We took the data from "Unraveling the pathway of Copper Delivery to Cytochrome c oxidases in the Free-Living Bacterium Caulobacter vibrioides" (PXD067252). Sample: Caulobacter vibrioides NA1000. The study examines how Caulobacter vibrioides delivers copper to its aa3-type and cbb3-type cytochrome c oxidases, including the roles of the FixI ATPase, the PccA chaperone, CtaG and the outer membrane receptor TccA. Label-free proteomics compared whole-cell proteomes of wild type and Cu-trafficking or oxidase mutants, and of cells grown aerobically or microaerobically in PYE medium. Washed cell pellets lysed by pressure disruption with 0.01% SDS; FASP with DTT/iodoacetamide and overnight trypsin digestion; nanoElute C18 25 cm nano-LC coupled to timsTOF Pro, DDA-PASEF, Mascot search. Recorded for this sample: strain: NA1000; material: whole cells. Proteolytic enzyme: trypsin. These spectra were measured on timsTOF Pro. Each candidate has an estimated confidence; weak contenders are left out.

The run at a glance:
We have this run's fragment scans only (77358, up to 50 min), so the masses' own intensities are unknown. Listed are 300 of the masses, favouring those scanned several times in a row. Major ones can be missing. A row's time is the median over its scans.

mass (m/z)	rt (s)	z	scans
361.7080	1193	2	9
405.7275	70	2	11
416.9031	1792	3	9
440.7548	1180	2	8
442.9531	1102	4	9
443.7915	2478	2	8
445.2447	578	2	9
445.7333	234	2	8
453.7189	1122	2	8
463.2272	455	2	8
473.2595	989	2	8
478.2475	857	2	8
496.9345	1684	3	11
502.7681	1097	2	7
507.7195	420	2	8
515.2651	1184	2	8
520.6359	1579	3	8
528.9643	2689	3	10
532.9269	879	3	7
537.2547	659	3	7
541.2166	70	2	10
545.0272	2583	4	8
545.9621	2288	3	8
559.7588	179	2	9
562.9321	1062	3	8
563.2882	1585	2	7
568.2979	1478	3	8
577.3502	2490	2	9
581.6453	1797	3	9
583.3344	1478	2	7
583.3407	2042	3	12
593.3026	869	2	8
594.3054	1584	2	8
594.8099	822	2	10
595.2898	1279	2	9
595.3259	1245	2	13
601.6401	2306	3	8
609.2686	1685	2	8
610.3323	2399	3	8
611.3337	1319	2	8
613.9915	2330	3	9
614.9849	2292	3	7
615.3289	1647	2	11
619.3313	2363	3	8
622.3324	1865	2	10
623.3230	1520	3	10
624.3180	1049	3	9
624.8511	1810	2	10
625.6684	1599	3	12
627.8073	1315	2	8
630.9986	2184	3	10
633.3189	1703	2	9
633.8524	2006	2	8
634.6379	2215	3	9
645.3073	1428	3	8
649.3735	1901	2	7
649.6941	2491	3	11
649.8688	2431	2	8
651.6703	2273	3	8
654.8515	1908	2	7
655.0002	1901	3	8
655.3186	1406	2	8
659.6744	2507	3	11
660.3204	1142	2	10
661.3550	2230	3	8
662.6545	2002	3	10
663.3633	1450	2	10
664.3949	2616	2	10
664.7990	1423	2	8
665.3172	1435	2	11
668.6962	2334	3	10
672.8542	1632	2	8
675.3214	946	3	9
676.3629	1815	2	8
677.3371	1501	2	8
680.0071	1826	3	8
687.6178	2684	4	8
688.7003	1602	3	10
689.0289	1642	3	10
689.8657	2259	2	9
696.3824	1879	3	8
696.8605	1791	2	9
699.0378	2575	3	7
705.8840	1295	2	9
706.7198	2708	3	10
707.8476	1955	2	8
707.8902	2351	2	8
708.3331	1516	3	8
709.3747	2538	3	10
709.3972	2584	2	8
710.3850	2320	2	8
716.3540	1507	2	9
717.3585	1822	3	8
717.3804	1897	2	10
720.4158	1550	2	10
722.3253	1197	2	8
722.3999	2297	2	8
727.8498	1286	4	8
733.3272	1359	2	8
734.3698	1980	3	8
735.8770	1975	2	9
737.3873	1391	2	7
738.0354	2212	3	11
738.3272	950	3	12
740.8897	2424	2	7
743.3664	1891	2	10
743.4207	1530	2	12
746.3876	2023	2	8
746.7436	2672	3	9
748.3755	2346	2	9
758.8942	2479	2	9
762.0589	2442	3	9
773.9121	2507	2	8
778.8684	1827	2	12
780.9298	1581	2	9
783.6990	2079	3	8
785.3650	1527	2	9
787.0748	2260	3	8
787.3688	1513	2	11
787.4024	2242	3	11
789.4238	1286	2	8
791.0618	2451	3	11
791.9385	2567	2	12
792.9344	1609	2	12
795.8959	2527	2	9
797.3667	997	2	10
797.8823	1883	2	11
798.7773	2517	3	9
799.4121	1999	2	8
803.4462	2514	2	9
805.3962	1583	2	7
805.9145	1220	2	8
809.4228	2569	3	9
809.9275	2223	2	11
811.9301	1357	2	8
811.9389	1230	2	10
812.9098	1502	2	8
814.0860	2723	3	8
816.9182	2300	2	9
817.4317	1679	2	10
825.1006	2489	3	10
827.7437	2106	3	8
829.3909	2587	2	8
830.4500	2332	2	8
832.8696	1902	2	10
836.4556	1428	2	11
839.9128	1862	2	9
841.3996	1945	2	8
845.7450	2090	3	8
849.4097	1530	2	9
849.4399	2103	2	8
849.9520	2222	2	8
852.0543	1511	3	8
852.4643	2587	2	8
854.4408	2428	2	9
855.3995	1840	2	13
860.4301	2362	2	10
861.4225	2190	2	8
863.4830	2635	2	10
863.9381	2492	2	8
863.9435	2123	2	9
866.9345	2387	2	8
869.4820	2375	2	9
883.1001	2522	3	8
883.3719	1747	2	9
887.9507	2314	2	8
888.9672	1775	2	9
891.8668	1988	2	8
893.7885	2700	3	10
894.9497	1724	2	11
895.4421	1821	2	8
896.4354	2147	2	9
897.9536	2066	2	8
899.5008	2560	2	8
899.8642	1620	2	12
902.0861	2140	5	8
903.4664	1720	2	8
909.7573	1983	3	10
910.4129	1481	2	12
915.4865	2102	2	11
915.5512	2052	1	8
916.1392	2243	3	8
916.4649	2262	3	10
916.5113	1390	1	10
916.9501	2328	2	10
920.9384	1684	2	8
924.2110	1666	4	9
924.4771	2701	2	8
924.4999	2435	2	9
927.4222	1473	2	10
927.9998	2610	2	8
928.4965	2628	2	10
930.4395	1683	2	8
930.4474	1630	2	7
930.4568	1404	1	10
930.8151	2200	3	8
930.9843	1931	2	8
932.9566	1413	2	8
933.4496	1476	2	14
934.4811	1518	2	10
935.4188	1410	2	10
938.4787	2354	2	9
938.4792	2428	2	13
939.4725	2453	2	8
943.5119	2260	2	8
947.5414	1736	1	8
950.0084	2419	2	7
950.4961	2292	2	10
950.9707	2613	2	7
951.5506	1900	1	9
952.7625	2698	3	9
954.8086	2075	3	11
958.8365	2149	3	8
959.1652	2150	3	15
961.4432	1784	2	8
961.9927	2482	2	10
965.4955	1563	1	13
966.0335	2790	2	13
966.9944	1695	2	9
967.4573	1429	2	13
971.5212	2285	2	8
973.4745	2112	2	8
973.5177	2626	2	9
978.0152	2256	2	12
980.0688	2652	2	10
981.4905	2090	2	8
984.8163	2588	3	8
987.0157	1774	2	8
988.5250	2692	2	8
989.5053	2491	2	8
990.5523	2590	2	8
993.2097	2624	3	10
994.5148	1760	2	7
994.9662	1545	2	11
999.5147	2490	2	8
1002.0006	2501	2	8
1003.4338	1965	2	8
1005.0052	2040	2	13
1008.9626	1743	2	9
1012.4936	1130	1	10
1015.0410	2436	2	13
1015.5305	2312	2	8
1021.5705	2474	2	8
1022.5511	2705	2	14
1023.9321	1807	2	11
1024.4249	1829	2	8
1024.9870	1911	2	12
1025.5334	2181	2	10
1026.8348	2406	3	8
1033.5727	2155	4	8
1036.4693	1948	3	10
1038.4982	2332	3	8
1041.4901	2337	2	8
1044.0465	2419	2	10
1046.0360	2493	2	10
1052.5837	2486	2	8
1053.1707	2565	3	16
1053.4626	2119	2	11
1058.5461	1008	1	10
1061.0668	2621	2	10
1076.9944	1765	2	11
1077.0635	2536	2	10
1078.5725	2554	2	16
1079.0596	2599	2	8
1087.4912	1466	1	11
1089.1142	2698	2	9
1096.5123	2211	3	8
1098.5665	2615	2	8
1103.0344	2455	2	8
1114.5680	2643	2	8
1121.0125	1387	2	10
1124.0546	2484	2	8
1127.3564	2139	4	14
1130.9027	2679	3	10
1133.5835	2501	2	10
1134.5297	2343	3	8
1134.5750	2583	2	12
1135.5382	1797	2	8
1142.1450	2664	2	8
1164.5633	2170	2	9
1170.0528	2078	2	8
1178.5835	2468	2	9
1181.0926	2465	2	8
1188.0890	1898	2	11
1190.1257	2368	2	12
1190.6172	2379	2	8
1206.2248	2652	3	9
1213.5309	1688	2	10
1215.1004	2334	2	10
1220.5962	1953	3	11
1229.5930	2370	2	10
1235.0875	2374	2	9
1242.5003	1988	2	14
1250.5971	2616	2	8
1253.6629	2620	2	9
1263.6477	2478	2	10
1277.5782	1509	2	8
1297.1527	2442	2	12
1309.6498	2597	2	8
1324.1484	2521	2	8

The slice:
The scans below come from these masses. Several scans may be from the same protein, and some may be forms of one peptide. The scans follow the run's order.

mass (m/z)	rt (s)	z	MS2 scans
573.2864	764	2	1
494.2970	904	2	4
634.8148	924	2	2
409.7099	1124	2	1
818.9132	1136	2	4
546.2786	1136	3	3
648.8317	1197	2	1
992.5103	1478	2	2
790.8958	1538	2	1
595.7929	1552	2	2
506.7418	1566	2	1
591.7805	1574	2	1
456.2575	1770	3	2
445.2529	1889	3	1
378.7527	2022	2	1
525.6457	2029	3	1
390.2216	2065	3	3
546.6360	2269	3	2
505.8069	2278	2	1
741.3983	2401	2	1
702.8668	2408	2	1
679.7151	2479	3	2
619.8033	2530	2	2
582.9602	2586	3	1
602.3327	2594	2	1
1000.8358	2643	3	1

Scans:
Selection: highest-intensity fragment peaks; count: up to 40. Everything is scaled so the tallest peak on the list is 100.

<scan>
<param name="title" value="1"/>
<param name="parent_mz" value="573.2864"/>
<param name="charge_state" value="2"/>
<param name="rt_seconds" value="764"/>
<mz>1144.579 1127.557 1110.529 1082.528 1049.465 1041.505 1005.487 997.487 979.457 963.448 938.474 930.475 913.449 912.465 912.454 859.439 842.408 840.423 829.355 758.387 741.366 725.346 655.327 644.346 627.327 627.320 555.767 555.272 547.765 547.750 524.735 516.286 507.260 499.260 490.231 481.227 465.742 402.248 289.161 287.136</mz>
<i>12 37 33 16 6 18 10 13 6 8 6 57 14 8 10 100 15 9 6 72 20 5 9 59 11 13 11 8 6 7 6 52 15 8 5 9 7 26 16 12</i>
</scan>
Assigned peaks: 289.161 [y2], 402.248 [y3], 516.286 [y4], 644.346 [y5], 758.387 [y6], 859.439 [y7], 930.475 [y8], 465.742 [y8(2+)], 287.136 [b3], 499.260 [y4-17], 627.320 [y5-17], 741.366 [y6-17], 842.408 [y7-17], 912.465 [y8-18], 913.449 [y8-17], 507.260 [y9-18(2+)]
Proposed sequence: NTATNQNLNR
Estimated confidence: firm
Protein: Peptidase, M14 family (CCNA_00313, A0A0H3C5L8)

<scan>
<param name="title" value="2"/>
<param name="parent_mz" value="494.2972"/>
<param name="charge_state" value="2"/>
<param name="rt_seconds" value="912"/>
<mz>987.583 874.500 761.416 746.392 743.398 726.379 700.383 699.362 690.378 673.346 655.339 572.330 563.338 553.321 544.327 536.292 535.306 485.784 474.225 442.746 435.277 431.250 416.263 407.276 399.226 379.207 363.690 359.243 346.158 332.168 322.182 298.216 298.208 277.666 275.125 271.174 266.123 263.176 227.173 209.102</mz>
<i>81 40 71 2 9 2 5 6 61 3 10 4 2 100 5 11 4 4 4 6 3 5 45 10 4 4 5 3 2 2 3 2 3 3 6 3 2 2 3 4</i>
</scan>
Assigned peaks: 359.243 [y3], 416.263 [y4], 553.321 [y5], 690.378 [y6], 761.416 [y7], 874.500 [y8], 227.173 [b2], 298.216 [b3], 435.277 [b4], 572.330 [b5], 700.383 [b7], 271.174 [y2-17], 536.292 [y5-17], 673.346 [y6-17], 277.666 [b5-18(2+)], 407.276 [a4], 485.784 [p-17(2+)], 987.583 [p], 209.102 [int AH], 266.123 [int HGA], 275.125 [int HH], 379.207 [int HGAL]
Proposed sequence: LLAHHGALR
Estimated confidence: firm
Protein: Adenylosuccinate synthetase (purA, B8H3C9)

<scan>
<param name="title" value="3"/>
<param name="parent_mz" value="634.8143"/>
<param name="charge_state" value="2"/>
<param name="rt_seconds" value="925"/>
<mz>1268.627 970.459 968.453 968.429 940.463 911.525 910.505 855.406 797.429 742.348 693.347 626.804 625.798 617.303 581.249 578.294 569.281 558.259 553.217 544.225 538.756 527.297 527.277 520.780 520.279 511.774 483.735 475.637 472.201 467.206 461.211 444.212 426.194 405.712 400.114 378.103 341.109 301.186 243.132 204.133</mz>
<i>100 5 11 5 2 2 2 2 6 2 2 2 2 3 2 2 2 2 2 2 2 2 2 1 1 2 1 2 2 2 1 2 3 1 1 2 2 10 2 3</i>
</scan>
Assigned peaks: 204.133 [y2], 301.186 [y3], 527.277 [y5], 797.429 [y7], 910.505 [y8], 520.279 [y9(2+)], 472.201 [b5], 742.348 [b7], 968.453 [b9], 511.774 [y9-17(2+)], 569.281 [y10-17(2+)], 341.109 [b4-18], 625.798 [p-18(2+)], 1268.627 [p], 520.780 [y9(2+) M+1]
Proposed sequence: GGDELNRPEPGK
Estimated confidence: firm
Protein: Glucose / sorbosone dehydrogenase (CCNA_01575, A0A0H3C7S1)

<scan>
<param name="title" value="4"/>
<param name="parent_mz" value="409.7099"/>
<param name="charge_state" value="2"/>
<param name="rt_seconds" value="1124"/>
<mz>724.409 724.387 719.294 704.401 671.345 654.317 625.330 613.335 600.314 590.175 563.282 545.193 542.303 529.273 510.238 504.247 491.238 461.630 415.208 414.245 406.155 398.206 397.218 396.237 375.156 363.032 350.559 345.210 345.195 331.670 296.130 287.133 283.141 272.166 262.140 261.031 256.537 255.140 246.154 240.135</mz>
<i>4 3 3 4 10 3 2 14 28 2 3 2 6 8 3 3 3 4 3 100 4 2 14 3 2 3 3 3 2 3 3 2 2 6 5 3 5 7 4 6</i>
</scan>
Assigned peaks: 246.154 [y2], 414.245 [y4], 529.273 [y5], 600.314 [y6], 671.345 [y7], 396.237 [y4-18], 397.218 [y4-17], 654.317 [y7-17], 240.135 [int PAA]
Proposed sequence: FAADPAAR
Estimated confidence: firm
Protein: Peptidase, M14 family (CCNA_00313, A0A0H3C5L8)

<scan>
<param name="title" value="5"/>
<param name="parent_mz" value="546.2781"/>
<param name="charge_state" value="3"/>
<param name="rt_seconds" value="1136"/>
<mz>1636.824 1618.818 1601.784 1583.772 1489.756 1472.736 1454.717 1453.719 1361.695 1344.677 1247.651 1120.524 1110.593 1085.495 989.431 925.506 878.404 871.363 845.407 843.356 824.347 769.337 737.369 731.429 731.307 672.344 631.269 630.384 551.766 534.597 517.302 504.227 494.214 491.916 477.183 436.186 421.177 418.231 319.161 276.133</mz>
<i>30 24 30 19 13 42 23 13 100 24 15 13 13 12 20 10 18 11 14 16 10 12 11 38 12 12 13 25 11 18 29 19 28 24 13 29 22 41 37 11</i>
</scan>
Assigned peaks: 319.161 [y3], 418.231 [y4], 517.302 [y5], 630.384 [y6], 731.429 [y7], 925.506 [y9], 1110.593 [y11], 1247.651 [y12], 1361.695 [y14], 1489.756 [y15], 276.133 [b2], 769.337 [b8], 504.227 [b10(2+)], 1120.524 [b11], 1344.677 [y14-17], 672.344 [y14-18(2+)], 1472.736 [y15-17], 989.431 [b10-18], 551.766 [b11-18(2+)], 1636.824 [p]
Proposed sequence: FQGGHNAGHTLVVDGK
Estimated confidence: firm
Protein: Adenylosuccinate synthetase (purA, B8H3C9)

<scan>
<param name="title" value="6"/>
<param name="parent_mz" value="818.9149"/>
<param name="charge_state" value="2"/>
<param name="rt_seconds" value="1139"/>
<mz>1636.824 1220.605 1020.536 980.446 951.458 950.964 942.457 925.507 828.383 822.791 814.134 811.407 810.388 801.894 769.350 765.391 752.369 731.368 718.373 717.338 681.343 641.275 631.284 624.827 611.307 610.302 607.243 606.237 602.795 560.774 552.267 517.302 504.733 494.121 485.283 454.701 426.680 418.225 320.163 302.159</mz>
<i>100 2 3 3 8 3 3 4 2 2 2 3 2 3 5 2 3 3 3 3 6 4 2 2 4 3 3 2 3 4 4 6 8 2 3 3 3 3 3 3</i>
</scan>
The same neutral mass as scan 5, at another charge and at about the same time. Shared peaks include that scan's b8, y4, y5 and y9.
Assigned peaks: 418.225 [y4], 517.302 [y5], 925.507 [y9], 681.343 [y14(2+)], 641.275 [b6], 769.350 [b8], 560.774 [b11(2+)], 610.302 [b12(2+)], 717.338 [b14(2+)], 810.388 [p-17(2+)]
Proposed sequence: FQGGHNAGHTLVVDGK
Estimated confidence: good
Protein: Adenylosuccinate synthetase (purA, B8H3C9)

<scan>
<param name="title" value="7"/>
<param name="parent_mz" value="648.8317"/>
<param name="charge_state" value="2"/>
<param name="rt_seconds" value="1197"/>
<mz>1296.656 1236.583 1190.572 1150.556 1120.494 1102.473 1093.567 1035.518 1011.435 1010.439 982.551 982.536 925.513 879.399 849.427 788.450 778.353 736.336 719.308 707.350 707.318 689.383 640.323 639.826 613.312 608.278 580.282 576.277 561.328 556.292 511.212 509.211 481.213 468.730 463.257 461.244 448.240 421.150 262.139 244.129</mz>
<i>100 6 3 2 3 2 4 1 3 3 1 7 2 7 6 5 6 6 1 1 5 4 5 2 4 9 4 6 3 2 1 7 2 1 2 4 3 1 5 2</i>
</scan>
Assigned peaks: 262.139 [y2], 448.240 [y4], 561.328 [y5], 689.383 [y6], 788.450 [y7], 925.513 [y8], 463.257 [y8(2+)], 982.536 [y9], 556.292 [y10(2+)], 613.312 [y11(2+)], 509.211 [b5], 608.278 [b6], 736.336 [b7], 849.427 [b8], 468.730 [b9(2+)], 1035.518 [b10], 1150.556 [b11], 244.129 [y2-18], 1093.567 [y10-18], 719.308 [b7-17], 481.213 [a5], 580.282 [a6], 639.826 [p-18(2+)], 640.323 [p-17(2+)], 1296.656 [p]
Proposed sequence: ANEGHVQISVDK
Estimated confidence: firm
Protein: Peptidase, M14 family (CCNA_00313, A0A0H3C5L8)

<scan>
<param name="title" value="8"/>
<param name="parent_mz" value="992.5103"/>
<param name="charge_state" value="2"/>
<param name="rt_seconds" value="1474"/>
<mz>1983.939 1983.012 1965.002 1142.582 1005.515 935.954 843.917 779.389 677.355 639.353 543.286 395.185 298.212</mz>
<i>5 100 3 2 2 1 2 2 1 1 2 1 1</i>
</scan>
Assigned peaks: no ion series assigned
Proposed sequence: ANEGHVQISVDKVTTETR
Estimated confidence: tentative
Other candidates: IIAETGAGQHGVATATVC(+57.02)AR selected as M+1, speculative
Protein: Peptidase, M14 family (CCNA_00313, A0A0H3C5L8), if the peptide is right

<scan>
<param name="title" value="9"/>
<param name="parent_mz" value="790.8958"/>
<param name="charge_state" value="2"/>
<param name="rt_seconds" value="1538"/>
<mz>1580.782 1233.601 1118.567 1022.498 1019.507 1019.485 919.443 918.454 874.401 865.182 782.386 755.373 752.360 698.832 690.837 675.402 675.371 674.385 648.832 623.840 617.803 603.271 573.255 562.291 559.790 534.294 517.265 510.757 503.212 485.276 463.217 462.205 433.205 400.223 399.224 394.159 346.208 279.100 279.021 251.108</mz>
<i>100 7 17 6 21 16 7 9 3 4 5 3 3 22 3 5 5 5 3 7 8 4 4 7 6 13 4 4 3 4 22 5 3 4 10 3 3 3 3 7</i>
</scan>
Assigned peaks: 346.208 [y4], 674.385 [y7], 918.454 [y9], 1019.507 [y10], 1118.567 [y11], 559.790 [y11(2+)], 1233.601 [y12], 698.832 [y13(2+)], 755.373 [y14(2+)], 463.217 [b4], 562.291 [b5], 400.223 [y5-17], 534.294 [a5], 782.386 [p-17(2+)], 1580.782 [p]
Proposed sequence: ALYDVTEDEKAAGAK
Estimated confidence: firm
Protein: Protoheme IX farnesyltransferase (ctaB, Q9A301)

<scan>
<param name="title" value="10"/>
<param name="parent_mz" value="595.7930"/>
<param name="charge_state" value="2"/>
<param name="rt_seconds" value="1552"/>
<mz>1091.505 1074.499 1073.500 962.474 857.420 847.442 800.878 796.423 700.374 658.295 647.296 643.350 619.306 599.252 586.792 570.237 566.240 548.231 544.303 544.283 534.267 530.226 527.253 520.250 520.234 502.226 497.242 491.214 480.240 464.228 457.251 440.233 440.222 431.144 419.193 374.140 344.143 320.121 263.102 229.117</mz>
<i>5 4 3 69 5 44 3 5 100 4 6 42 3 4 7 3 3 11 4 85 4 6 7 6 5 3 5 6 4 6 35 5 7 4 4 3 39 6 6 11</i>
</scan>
Assigned peaks: 457.251 [y4], 544.283 [y5], 643.350 [y6], 700.374 [y7], 847.442 [y8], 962.474 [y9], 1091.505 [y10], 229.117 [b2], 344.143 [b3], 491.214 [b4], 548.231 [b5], 647.296 [b6], 440.222 [y4-17], 527.253 [y5-17], 1073.500 [y10-18], 1074.499 [y10-17], 530.226 [b5-18], 619.306 [a6], 586.792 [p-18(2+)], 263.102 [int DF], 320.121 [int DFG], 419.193 [int DFGV]
Proposed sequence: VEDFGVSPQGR
Estimated confidence: firm
Protein: Peptidase, M14 family (CCNA_00313, A0A0H3C5L8)

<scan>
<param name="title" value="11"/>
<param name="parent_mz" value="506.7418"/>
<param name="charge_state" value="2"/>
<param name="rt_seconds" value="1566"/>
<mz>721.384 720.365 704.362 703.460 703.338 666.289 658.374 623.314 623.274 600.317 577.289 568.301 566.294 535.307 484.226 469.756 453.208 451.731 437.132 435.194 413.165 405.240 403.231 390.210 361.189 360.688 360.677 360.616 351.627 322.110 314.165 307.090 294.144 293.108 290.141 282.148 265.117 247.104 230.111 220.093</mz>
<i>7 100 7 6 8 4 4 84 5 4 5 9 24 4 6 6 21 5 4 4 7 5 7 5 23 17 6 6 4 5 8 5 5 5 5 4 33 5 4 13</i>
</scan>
Assigned peaks: 290.141 [y2], 453.208 [y3], 566.294 [y4], 623.314 [y5], 720.365 [y6], 360.688 [y6(2+)], 293.108 [b2], 435.194 [y3-18], 703.338 [y6-17], 265.117 [a2]
Proposed sequence: EYPGLYDR
Estimated confidence: firm
Protein: D-galactose 1-dehydrogenase (CCNA_01018, A0A0H3C753)

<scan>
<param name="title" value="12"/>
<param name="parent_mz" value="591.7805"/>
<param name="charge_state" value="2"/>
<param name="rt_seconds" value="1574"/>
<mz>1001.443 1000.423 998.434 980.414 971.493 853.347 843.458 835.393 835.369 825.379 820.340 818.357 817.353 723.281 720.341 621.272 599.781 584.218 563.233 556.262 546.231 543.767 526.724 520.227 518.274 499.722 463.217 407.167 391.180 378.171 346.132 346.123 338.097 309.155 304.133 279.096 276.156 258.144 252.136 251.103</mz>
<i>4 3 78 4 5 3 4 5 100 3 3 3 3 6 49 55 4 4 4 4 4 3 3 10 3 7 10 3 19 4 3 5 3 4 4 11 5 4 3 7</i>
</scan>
Compared with scan 9, the neutral mass is about 398.23 Da lighter. The peaks in common include that scan's b4. Shifted by that mass: that scan's y7 to 276.156 (y2 here), y9 to 520.227 (y4 here), y10 to 621.272 (y5 here), y11 to 720.341 (y6 here), y12 to 835.369 (y7 here).
Assigned peaks: 276.156 [y2], 391.180 [y3], 520.227 [y4], 621.272 [y5], 720.341 [y6], 835.369 [y7], 998.434 [y8], 499.722 [y8(2+)], 556.262 [y9(2+)], 463.217 [b4], 258.144 [y2-18], 817.353 [y7-18], 980.414 [y8-18], 251.103 [int YD-28], 279.096 [int YD], 346.123 [int TED], 818.357 [y7-18 M+1]
Proposed sequence: ALYDVTEDEK
Estimated confidence: firm
Protein: Protoheme IX farnesyltransferase (ctaB, Q9A301)

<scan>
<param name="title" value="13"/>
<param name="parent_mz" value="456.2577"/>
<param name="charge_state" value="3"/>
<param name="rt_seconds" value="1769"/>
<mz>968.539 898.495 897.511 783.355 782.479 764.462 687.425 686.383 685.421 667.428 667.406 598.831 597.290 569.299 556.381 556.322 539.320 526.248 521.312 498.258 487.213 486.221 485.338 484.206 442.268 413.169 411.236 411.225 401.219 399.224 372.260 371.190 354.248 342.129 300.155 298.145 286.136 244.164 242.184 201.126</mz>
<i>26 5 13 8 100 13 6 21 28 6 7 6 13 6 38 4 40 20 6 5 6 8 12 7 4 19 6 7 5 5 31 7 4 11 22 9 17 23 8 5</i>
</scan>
Assigned peaks: 244.164 [y2], 372.260 [y3], 485.338 [y4], 556.381 [y5], 685.421 [y6], 782.479 [y7], 897.511 [y8], 968.539 [y9], 598.831 [y11(2+)], 286.136 [b3], 399.224 [b4], 354.248 [y3-18], 667.406 [y6-18], 764.462 [y7-18], 242.184 [int LK], 300.155 [int ADL], 342.129 [int DPE], 371.190 [int ADLA], 411.225 [int PEAL], 413.169 [int ADPE], 442.268 [int EALK], 539.320 [int PEALK]
Proposed sequence: VADLADPEALKPK
Estimated confidence: firm
Protein: Adenylosuccinate synthetase (purA, B8H3C9)

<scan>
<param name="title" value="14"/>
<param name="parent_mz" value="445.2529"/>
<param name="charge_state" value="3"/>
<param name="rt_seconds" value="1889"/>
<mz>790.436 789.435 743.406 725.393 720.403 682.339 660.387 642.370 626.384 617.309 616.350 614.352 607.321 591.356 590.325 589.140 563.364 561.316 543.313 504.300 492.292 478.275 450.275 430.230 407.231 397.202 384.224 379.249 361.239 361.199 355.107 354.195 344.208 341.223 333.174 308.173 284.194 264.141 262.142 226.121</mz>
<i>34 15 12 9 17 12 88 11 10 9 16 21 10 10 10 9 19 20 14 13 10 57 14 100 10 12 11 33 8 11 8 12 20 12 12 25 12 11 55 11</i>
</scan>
Assigned peaks: 262.142 [y2], 333.174 [y3], 430.230 [y4], 543.313 [y5], 614.352 [y6], 743.406 [y7], 308.173 [b3], 478.275 [b5], 591.356 [b6], 720.403 [b7], 725.393 [y7-18], 492.292 [b10-18(2+)], 563.364 [a6], 284.194 [int VAL]
Proposed sequence: LHGVALEALPADK
Estimated confidence: firm
Protein: Peptidase, M14 family (CCNA_00313, A0A0H3C5L8)

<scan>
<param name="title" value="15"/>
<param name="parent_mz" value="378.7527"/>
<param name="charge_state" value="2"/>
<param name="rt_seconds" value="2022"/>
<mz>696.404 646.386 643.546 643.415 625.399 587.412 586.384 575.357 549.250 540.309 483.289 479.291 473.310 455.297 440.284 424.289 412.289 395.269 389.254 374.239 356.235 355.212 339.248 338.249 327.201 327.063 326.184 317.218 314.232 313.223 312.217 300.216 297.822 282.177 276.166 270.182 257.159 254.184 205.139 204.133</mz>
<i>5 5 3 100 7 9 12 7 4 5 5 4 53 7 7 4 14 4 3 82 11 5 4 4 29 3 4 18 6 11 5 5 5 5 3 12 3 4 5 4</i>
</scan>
Assigned peaks: 204.133 [y2], 317.218 [y3], 374.239 [y4], 473.310 [y5], 586.384 [y6], 643.415 [y7], 440.284 [b5], 412.289 [a5], 270.182 [int GLV], 327.201 [int GLVG]
Proposed sequence: IGLVGLGK
Estimated confidence: fair
Other candidates: IGIVGLGK, speculative
Protein: D-galactose 1-dehydrogenase (CCNA_01018, A0A0H3C753)

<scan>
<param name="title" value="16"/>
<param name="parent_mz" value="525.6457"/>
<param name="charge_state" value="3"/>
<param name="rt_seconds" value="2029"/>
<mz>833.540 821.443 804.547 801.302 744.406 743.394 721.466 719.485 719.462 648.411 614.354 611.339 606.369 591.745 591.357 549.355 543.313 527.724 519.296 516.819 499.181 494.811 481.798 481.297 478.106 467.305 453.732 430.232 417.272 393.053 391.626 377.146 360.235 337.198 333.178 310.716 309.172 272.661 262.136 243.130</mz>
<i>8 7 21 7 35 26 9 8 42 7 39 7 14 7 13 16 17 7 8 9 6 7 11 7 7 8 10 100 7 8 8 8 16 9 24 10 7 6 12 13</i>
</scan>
Relative to scan 14, the neutral mass is about 241.18 Da heavier. Recurring here: scan 14's y2, y3, y4, y5, y6 and y7. Shifted by that mass: that scan's b3 to 549.355 (b5 here), b5 to 719.462 (b7 here).
Assigned peaks: 262.136 [y2], 333.178 [y3], 430.232 [y4], 543.313 [y5], 614.354 [y6], 743.394 [y7], 549.355 [b5], 648.411 [b6], 719.462 [b7], 360.235 [b7(2+)], 481.297 [b9(2+)], 516.819 [b10(2+)]
Proposed sequence: LKLHGVALEALPADK
Estimated confidence: firm
Protein: Peptidase, M14 family (CCNA_00313, A0A0H3C5L8)

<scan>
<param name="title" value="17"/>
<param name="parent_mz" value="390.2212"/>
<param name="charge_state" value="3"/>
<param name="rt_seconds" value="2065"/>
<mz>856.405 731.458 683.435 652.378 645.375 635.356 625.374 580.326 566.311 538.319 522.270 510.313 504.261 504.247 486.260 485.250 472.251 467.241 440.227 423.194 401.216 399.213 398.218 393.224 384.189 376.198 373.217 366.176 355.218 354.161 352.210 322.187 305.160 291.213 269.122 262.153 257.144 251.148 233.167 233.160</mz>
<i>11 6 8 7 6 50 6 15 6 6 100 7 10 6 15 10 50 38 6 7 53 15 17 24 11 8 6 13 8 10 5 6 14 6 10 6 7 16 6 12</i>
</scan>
Assigned peaks: 401.216 [y3], 472.251 [y4], 251.148 [b2], 398.218 [b3], 485.250 [b4], 384.189 [y3-17], 467.241 [b4-18], 580.326 [b5-18]
Proposed sequence: LHFSLVAPER
Estimated confidence: firm
Protein: ATP synthase epsilon chain (atpC, Q9A2W1)

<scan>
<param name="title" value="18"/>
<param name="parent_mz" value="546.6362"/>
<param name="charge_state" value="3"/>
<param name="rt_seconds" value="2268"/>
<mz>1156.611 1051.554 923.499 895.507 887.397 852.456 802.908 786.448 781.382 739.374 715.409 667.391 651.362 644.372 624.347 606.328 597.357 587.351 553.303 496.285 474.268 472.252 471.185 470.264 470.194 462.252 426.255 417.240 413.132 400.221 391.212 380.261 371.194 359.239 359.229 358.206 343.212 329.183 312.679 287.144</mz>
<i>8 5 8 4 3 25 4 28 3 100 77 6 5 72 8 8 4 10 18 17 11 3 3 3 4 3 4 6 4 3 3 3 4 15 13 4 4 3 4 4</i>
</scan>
Assigned peaks: 359.239 [y3], 474.268 [y4], 587.351 [y5], 644.372 [y6], 715.409 [y7], 358.206 [y7(2+)], 786.448 [y8], 496.285 [b4], 624.347 [b6], 312.679 [b6(2+)], 739.374 [b7], 852.456 [b8], 923.499 [b9], 462.252 [b9(2+)], 1051.554 [b11], 371.194 [int ADIA]
Proposed sequence: RLPEGADIAAGIDALR
Estimated confidence: firm
Protein: Chromosome segregation and condensation protein B scpB (scpB, A0A0H3C850)

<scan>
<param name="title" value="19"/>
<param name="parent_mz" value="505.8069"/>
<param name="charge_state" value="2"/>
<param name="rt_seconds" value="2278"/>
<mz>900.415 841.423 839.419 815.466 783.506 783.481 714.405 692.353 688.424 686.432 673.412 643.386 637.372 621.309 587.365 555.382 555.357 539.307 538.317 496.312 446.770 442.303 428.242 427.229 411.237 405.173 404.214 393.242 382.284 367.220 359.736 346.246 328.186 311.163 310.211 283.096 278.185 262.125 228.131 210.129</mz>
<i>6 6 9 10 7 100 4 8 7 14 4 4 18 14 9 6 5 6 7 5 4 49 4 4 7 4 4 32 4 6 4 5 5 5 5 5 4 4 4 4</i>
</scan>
Assigned peaks: 442.303 [y4], 555.382 [y5], 686.432 [y6], 783.481 [y7], 228.131 [b3], 310.211 [int LPV], 637.372 [int PMLPVV]
Proposed sequence: AGVPMLPVVK
Estimated confidence: good
Protein: Protoheme IX farnesyltransferase (ctaB, Q9A301)

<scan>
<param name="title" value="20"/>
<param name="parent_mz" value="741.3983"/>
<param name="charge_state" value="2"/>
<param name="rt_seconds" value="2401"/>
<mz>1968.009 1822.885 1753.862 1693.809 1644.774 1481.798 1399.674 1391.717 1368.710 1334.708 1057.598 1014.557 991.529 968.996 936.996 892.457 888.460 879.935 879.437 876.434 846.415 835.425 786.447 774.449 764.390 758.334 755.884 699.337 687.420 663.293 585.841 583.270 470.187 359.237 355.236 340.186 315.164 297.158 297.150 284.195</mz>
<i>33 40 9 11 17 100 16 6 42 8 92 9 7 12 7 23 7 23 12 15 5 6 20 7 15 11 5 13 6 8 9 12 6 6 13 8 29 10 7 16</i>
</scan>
Against scan 18, the neutral mass is about 156.10 Da lighter. Shared peaks include that scan's y3 and y8. Shifted by that mass: that scan's b4 to 340.186 (b3 here), b7 to 583.270 (b6 here).
Assigned peaks: 359.237 [y3], 786.447 [y8], 1014.557 [y10], 1368.710 [y14], 340.186 [b3], 583.270 [b6], 1481.798 [p]
Proposed sequence: LPEGADIAAGIDALR
Estimated confidence: good
Protein: Chromosome segregation and condensation protein B scpB (scpB, A0A0H3C850)

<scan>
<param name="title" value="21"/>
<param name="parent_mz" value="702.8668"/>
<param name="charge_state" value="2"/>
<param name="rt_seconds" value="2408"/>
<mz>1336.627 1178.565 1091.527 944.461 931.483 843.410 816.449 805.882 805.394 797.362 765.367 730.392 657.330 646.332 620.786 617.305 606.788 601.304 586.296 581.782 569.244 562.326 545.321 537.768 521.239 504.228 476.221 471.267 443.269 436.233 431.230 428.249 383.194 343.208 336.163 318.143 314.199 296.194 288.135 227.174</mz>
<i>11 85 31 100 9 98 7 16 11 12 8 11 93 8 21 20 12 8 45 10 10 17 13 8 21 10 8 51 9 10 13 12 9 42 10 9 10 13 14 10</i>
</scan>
Assigned peaks: 343.208 [y3], 471.267 [y4], 586.296 [y5], 657.330 [y6], 843.410 [y7], 944.461 [y8], 1091.527 [y9], 1178.565 [y10], 646.332 [y11(2+)], 227.174 [b2], 562.326 [b5], 296.194 [b3-18], 443.269 [b4-18], 730.392 [b6-18], 288.135 [int TW]
Proposed sequence: LLSFTWADQPAR
Estimated confidence: firm
Protein: DUF2332 domain-containing protein (CCNA_03246, A0A0H3CCU0)

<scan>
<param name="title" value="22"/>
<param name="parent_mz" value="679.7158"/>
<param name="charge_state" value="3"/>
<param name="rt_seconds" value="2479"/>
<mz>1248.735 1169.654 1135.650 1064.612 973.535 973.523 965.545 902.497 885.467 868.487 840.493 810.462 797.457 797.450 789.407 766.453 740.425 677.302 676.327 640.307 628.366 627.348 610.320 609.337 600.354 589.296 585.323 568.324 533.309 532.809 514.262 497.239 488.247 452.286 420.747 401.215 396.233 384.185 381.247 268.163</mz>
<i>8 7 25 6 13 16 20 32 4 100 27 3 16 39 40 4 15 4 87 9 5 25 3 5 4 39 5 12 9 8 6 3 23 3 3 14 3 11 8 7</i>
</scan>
Assigned peaks: 401.215 [y3], 488.247 [y4], 589.296 [y5], 676.327 [y6], 789.407 [y7], 902.497 [y8], 973.535 [y9], 1169.654 [y11], 514.262 [b4], 627.348 [b5], 740.425 [b6], 797.450 [b7], 868.487 [b8], 965.545 [b9], 1064.612 [b10], 532.809 [b10(2+)], 1135.650 [b11], 568.324 [b11(2+)], 1248.735 [b12], 384.185 [y3-17], 885.467 [y8-17], 497.239 [b4-17], 609.337 [b5-18], 610.320 [b5-17], 766.453 [b15-18(2+)], 810.462 [b16-17(2+)], 840.493 [a8], 268.163 [int APV], 381.247 [int PVAL], 533.309 [b10(2+) M+1]
Proposed sequence: RVEELIGAPVALLSTSPER
Estimated confidence: firm
Protein: Adenylosuccinate synthetase (purA, B8H3C9)

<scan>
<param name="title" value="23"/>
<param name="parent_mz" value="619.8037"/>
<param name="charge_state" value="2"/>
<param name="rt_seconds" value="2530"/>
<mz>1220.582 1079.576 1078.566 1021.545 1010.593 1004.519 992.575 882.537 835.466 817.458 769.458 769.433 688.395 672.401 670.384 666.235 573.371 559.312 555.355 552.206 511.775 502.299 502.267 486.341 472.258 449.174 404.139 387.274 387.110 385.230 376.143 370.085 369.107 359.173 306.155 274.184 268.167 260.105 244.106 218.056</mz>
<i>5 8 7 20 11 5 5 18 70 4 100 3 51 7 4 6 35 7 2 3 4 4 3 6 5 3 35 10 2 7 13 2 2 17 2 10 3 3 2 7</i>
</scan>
Assigned peaks: 274.184 [y2], 387.274 [y3], 486.341 [y4], 573.371 [y5], 688.395 [y6], 835.466 [y7], 1021.545 [y8], 1078.566 [y9], 218.056 [b2], 404.139 [b3], 666.235 [b5], 555.355 [y5-18], 670.384 [y6-18], 817.458 [y7-18], 1004.519 [y8-17], 502.267 [y8-18(2+)], 376.143 [a3], 244.106 [int GW], 1079.576 [y9 M+1]
Proposed sequence: C(+57.02)GWFDSVLVR
Estimated confidence: firm
Protein: Adenylosuccinate synthetase (purA, B8H3C9)

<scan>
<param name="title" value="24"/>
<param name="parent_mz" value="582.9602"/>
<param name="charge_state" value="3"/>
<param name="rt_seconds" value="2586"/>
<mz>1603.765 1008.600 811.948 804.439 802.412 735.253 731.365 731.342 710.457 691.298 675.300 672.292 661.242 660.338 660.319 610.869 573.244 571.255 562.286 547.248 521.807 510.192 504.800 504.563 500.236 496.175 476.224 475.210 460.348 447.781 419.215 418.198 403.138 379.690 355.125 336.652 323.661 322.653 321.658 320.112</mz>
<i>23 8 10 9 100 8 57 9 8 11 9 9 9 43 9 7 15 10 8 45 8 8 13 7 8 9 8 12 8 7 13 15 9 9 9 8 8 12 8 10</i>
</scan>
Assigned peaks: 418.198 [y4], 547.248 [y5], 660.338 [y6], 731.365 [y7], 802.412 [y8], 731.342 [b7], 321.658 [y6-18(2+)]
Proposed sequence: AAPTFENTIAALEDAGR
Estimated confidence: good
Protein: Peptidyl-dipeptidase DCP (CCNA_03816, A0A0H3CG38)

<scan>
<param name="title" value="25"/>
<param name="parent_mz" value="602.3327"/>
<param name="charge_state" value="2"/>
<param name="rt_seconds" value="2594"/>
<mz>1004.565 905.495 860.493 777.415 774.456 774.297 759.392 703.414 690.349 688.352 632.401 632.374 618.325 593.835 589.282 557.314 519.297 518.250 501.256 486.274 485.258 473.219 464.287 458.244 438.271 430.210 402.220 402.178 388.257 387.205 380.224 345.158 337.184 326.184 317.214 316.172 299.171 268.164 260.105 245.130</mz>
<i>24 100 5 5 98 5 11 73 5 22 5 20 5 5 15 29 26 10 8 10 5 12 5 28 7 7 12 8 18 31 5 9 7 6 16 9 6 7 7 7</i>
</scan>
Assigned peaks: 317.214 [y3], 388.257 [y4], 519.297 [y5], 632.374 [y6], 703.414 [y7], 774.456 [y8], 905.495 [y9], 1004.565 [y10], 299.171 [b4], 430.210 [b5], 501.256 [b6], 402.220 [a5], 245.130 [int LM], 316.172 [int ALM], 387.205 [int MAAL]
Proposed sequence: GAAVMAALMAVAK
Estimated confidence: firm
Protein: DUF2332 domain-containing protein (CCNA_03246, A0A0H3CCU0)

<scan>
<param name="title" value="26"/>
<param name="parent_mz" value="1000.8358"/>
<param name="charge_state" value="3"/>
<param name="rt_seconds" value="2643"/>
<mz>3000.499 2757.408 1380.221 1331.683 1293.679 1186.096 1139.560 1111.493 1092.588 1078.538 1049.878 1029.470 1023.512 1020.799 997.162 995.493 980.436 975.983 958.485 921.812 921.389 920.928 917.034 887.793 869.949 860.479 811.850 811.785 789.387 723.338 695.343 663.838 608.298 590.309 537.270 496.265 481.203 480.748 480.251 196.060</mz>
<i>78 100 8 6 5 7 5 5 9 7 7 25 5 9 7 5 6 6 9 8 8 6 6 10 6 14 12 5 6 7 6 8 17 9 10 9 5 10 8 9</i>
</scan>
Assigned peaks: 496.265 [y4], 1092.588 [y10], 590.309 [y11(2+)], 2757.408 [y27], 537.270 [b6], 608.298 [b7], 723.338 [b8], 695.343 [a8], 3000.499 [p], 480.251 [int PPVAD]
Proposed sequence: GADPPVADVSIESAQGVDLSPLSALDPSHR
Estimated confidence: tentative
Protein: DUF2332 domain-containing protein (CCNA_03246, A0A0H3CCU0), if the peptide is right

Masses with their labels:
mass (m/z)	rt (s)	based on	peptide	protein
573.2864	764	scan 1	NTATNQNLNR	Peptidase, M14 family (A0A0H3C5L8)
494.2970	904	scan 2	LLAHHGALR	purA
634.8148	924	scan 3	GGDELNRPEPGK	Glucose / sorbosone dehydrogenase (A0A0H3C7S1)
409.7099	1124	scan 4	FAADPAAR	Peptidase, M14 family (A0A0H3C5L8)
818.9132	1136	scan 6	FQGGHNAGHTLVVDGK	purA
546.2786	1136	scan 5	FQGGHNAGHTLVVDGK	purA
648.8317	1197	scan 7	ANEGHVQISVDK	Peptidase, M14 family (A0A0H3C5L8)
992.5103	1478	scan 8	ANEGHVQISVDKVTTETR (only a guess)	Peptidase, M14 family (A0A0H3C5L8), if the peptide is right
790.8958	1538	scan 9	ALYDVTEDEKAAGAK	ctaB
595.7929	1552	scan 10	VEDFGVSPQGR	Peptidase, M14 family (A0A0H3C5L8)
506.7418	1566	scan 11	EYPGLYDR	D-galactose 1-dehydrogenase (A0A0H3C753)
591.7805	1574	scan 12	ALYDVTEDEK	ctaB
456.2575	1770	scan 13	VADLADPEALKPK	purA
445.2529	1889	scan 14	LHGVALEALPADK	Peptidase, M14 family (A0A0H3C5L8)
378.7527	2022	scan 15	IGLVGLGK (I or L uncertain)	D-galactose 1-dehydrogenase (A0A0H3C753)
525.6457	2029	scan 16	LKLHGVALEALPADK	Peptidase, M14 family (A0A0H3C5L8)
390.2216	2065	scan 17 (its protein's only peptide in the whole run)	LHFSLVAPER	atpC (rests on one peptide)
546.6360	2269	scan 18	RLPEGADIAAGIDALR	scpB
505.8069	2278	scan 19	AGVPMLPVVK	ctaB
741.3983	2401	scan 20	LPEGADIAAGIDALR	scpB
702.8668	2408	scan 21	LLSFTWADQPAR	DUF2332 domain-containing protein (A0A0H3CCU0)
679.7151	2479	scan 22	RVEELIGAPVALLSTSPER	purA
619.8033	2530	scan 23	C(+57.02)GWFDSVLVR	purA
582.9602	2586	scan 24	AAPTFENTIAALEDAGR	Peptidyl-dipeptidase DCP (A0A0H3CG38)
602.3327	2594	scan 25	GAAVMAALMAVAK	DUF2332 domain-containing protein (A0A0H3CCU0)
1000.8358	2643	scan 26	GADPPVADVSIESAQGVDLSPLSALDPSHR (uncertain)	DUF2332 domain-containing protein (A0A0H3CCU0), if the peptide is right

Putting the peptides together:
- Scans 1, 4, 7, 10, 14 and 16: 6 peptides of Peptidase, M14 family (CCNA_00313, A0A0H3C5L8). These scans cover residues 90-100, 191-200, 445-459, 477-488 and 576-583 of its 609 residues. Scan 8 may belong here too.
- Scans 2, 5, 6, 13, 22 and 23: 5 peptides of Adenylosuccinate synthetase (purA, B8H3C9). These scans cover residues 33-48, 147-159, 163-171, 305-314 and 398-416 of its 428 residues.
- Scans 9, 12 and 19: 3 peptides of Protoheme IX farnesyltransferase (ctaB, Q9A301). These scans cover residues 207-216 and 284-298 of its 333 residues.
- Scans 11 and 15: 2 peptides of D-galactose 1-dehydrogenase (CCNA_01018, A0A0H3C753). These scans cover residues 4-11 and 263-270 of its 307 residues.
- Scans 18 and 20: 2 peptides of Chromosome segregation and condensation protein B scpB (scpB, A0A0H3C850). These scans cover residues 32-47 of its 221 residues.
- Scans 21 and 25: 2 peptides of DUF2332 domain-containing protein (CCNA_03246, A0A0H3CCU0). These scans cover residues 125-137 and 217-228 of its 354 residues. Scan 26 may belong here too.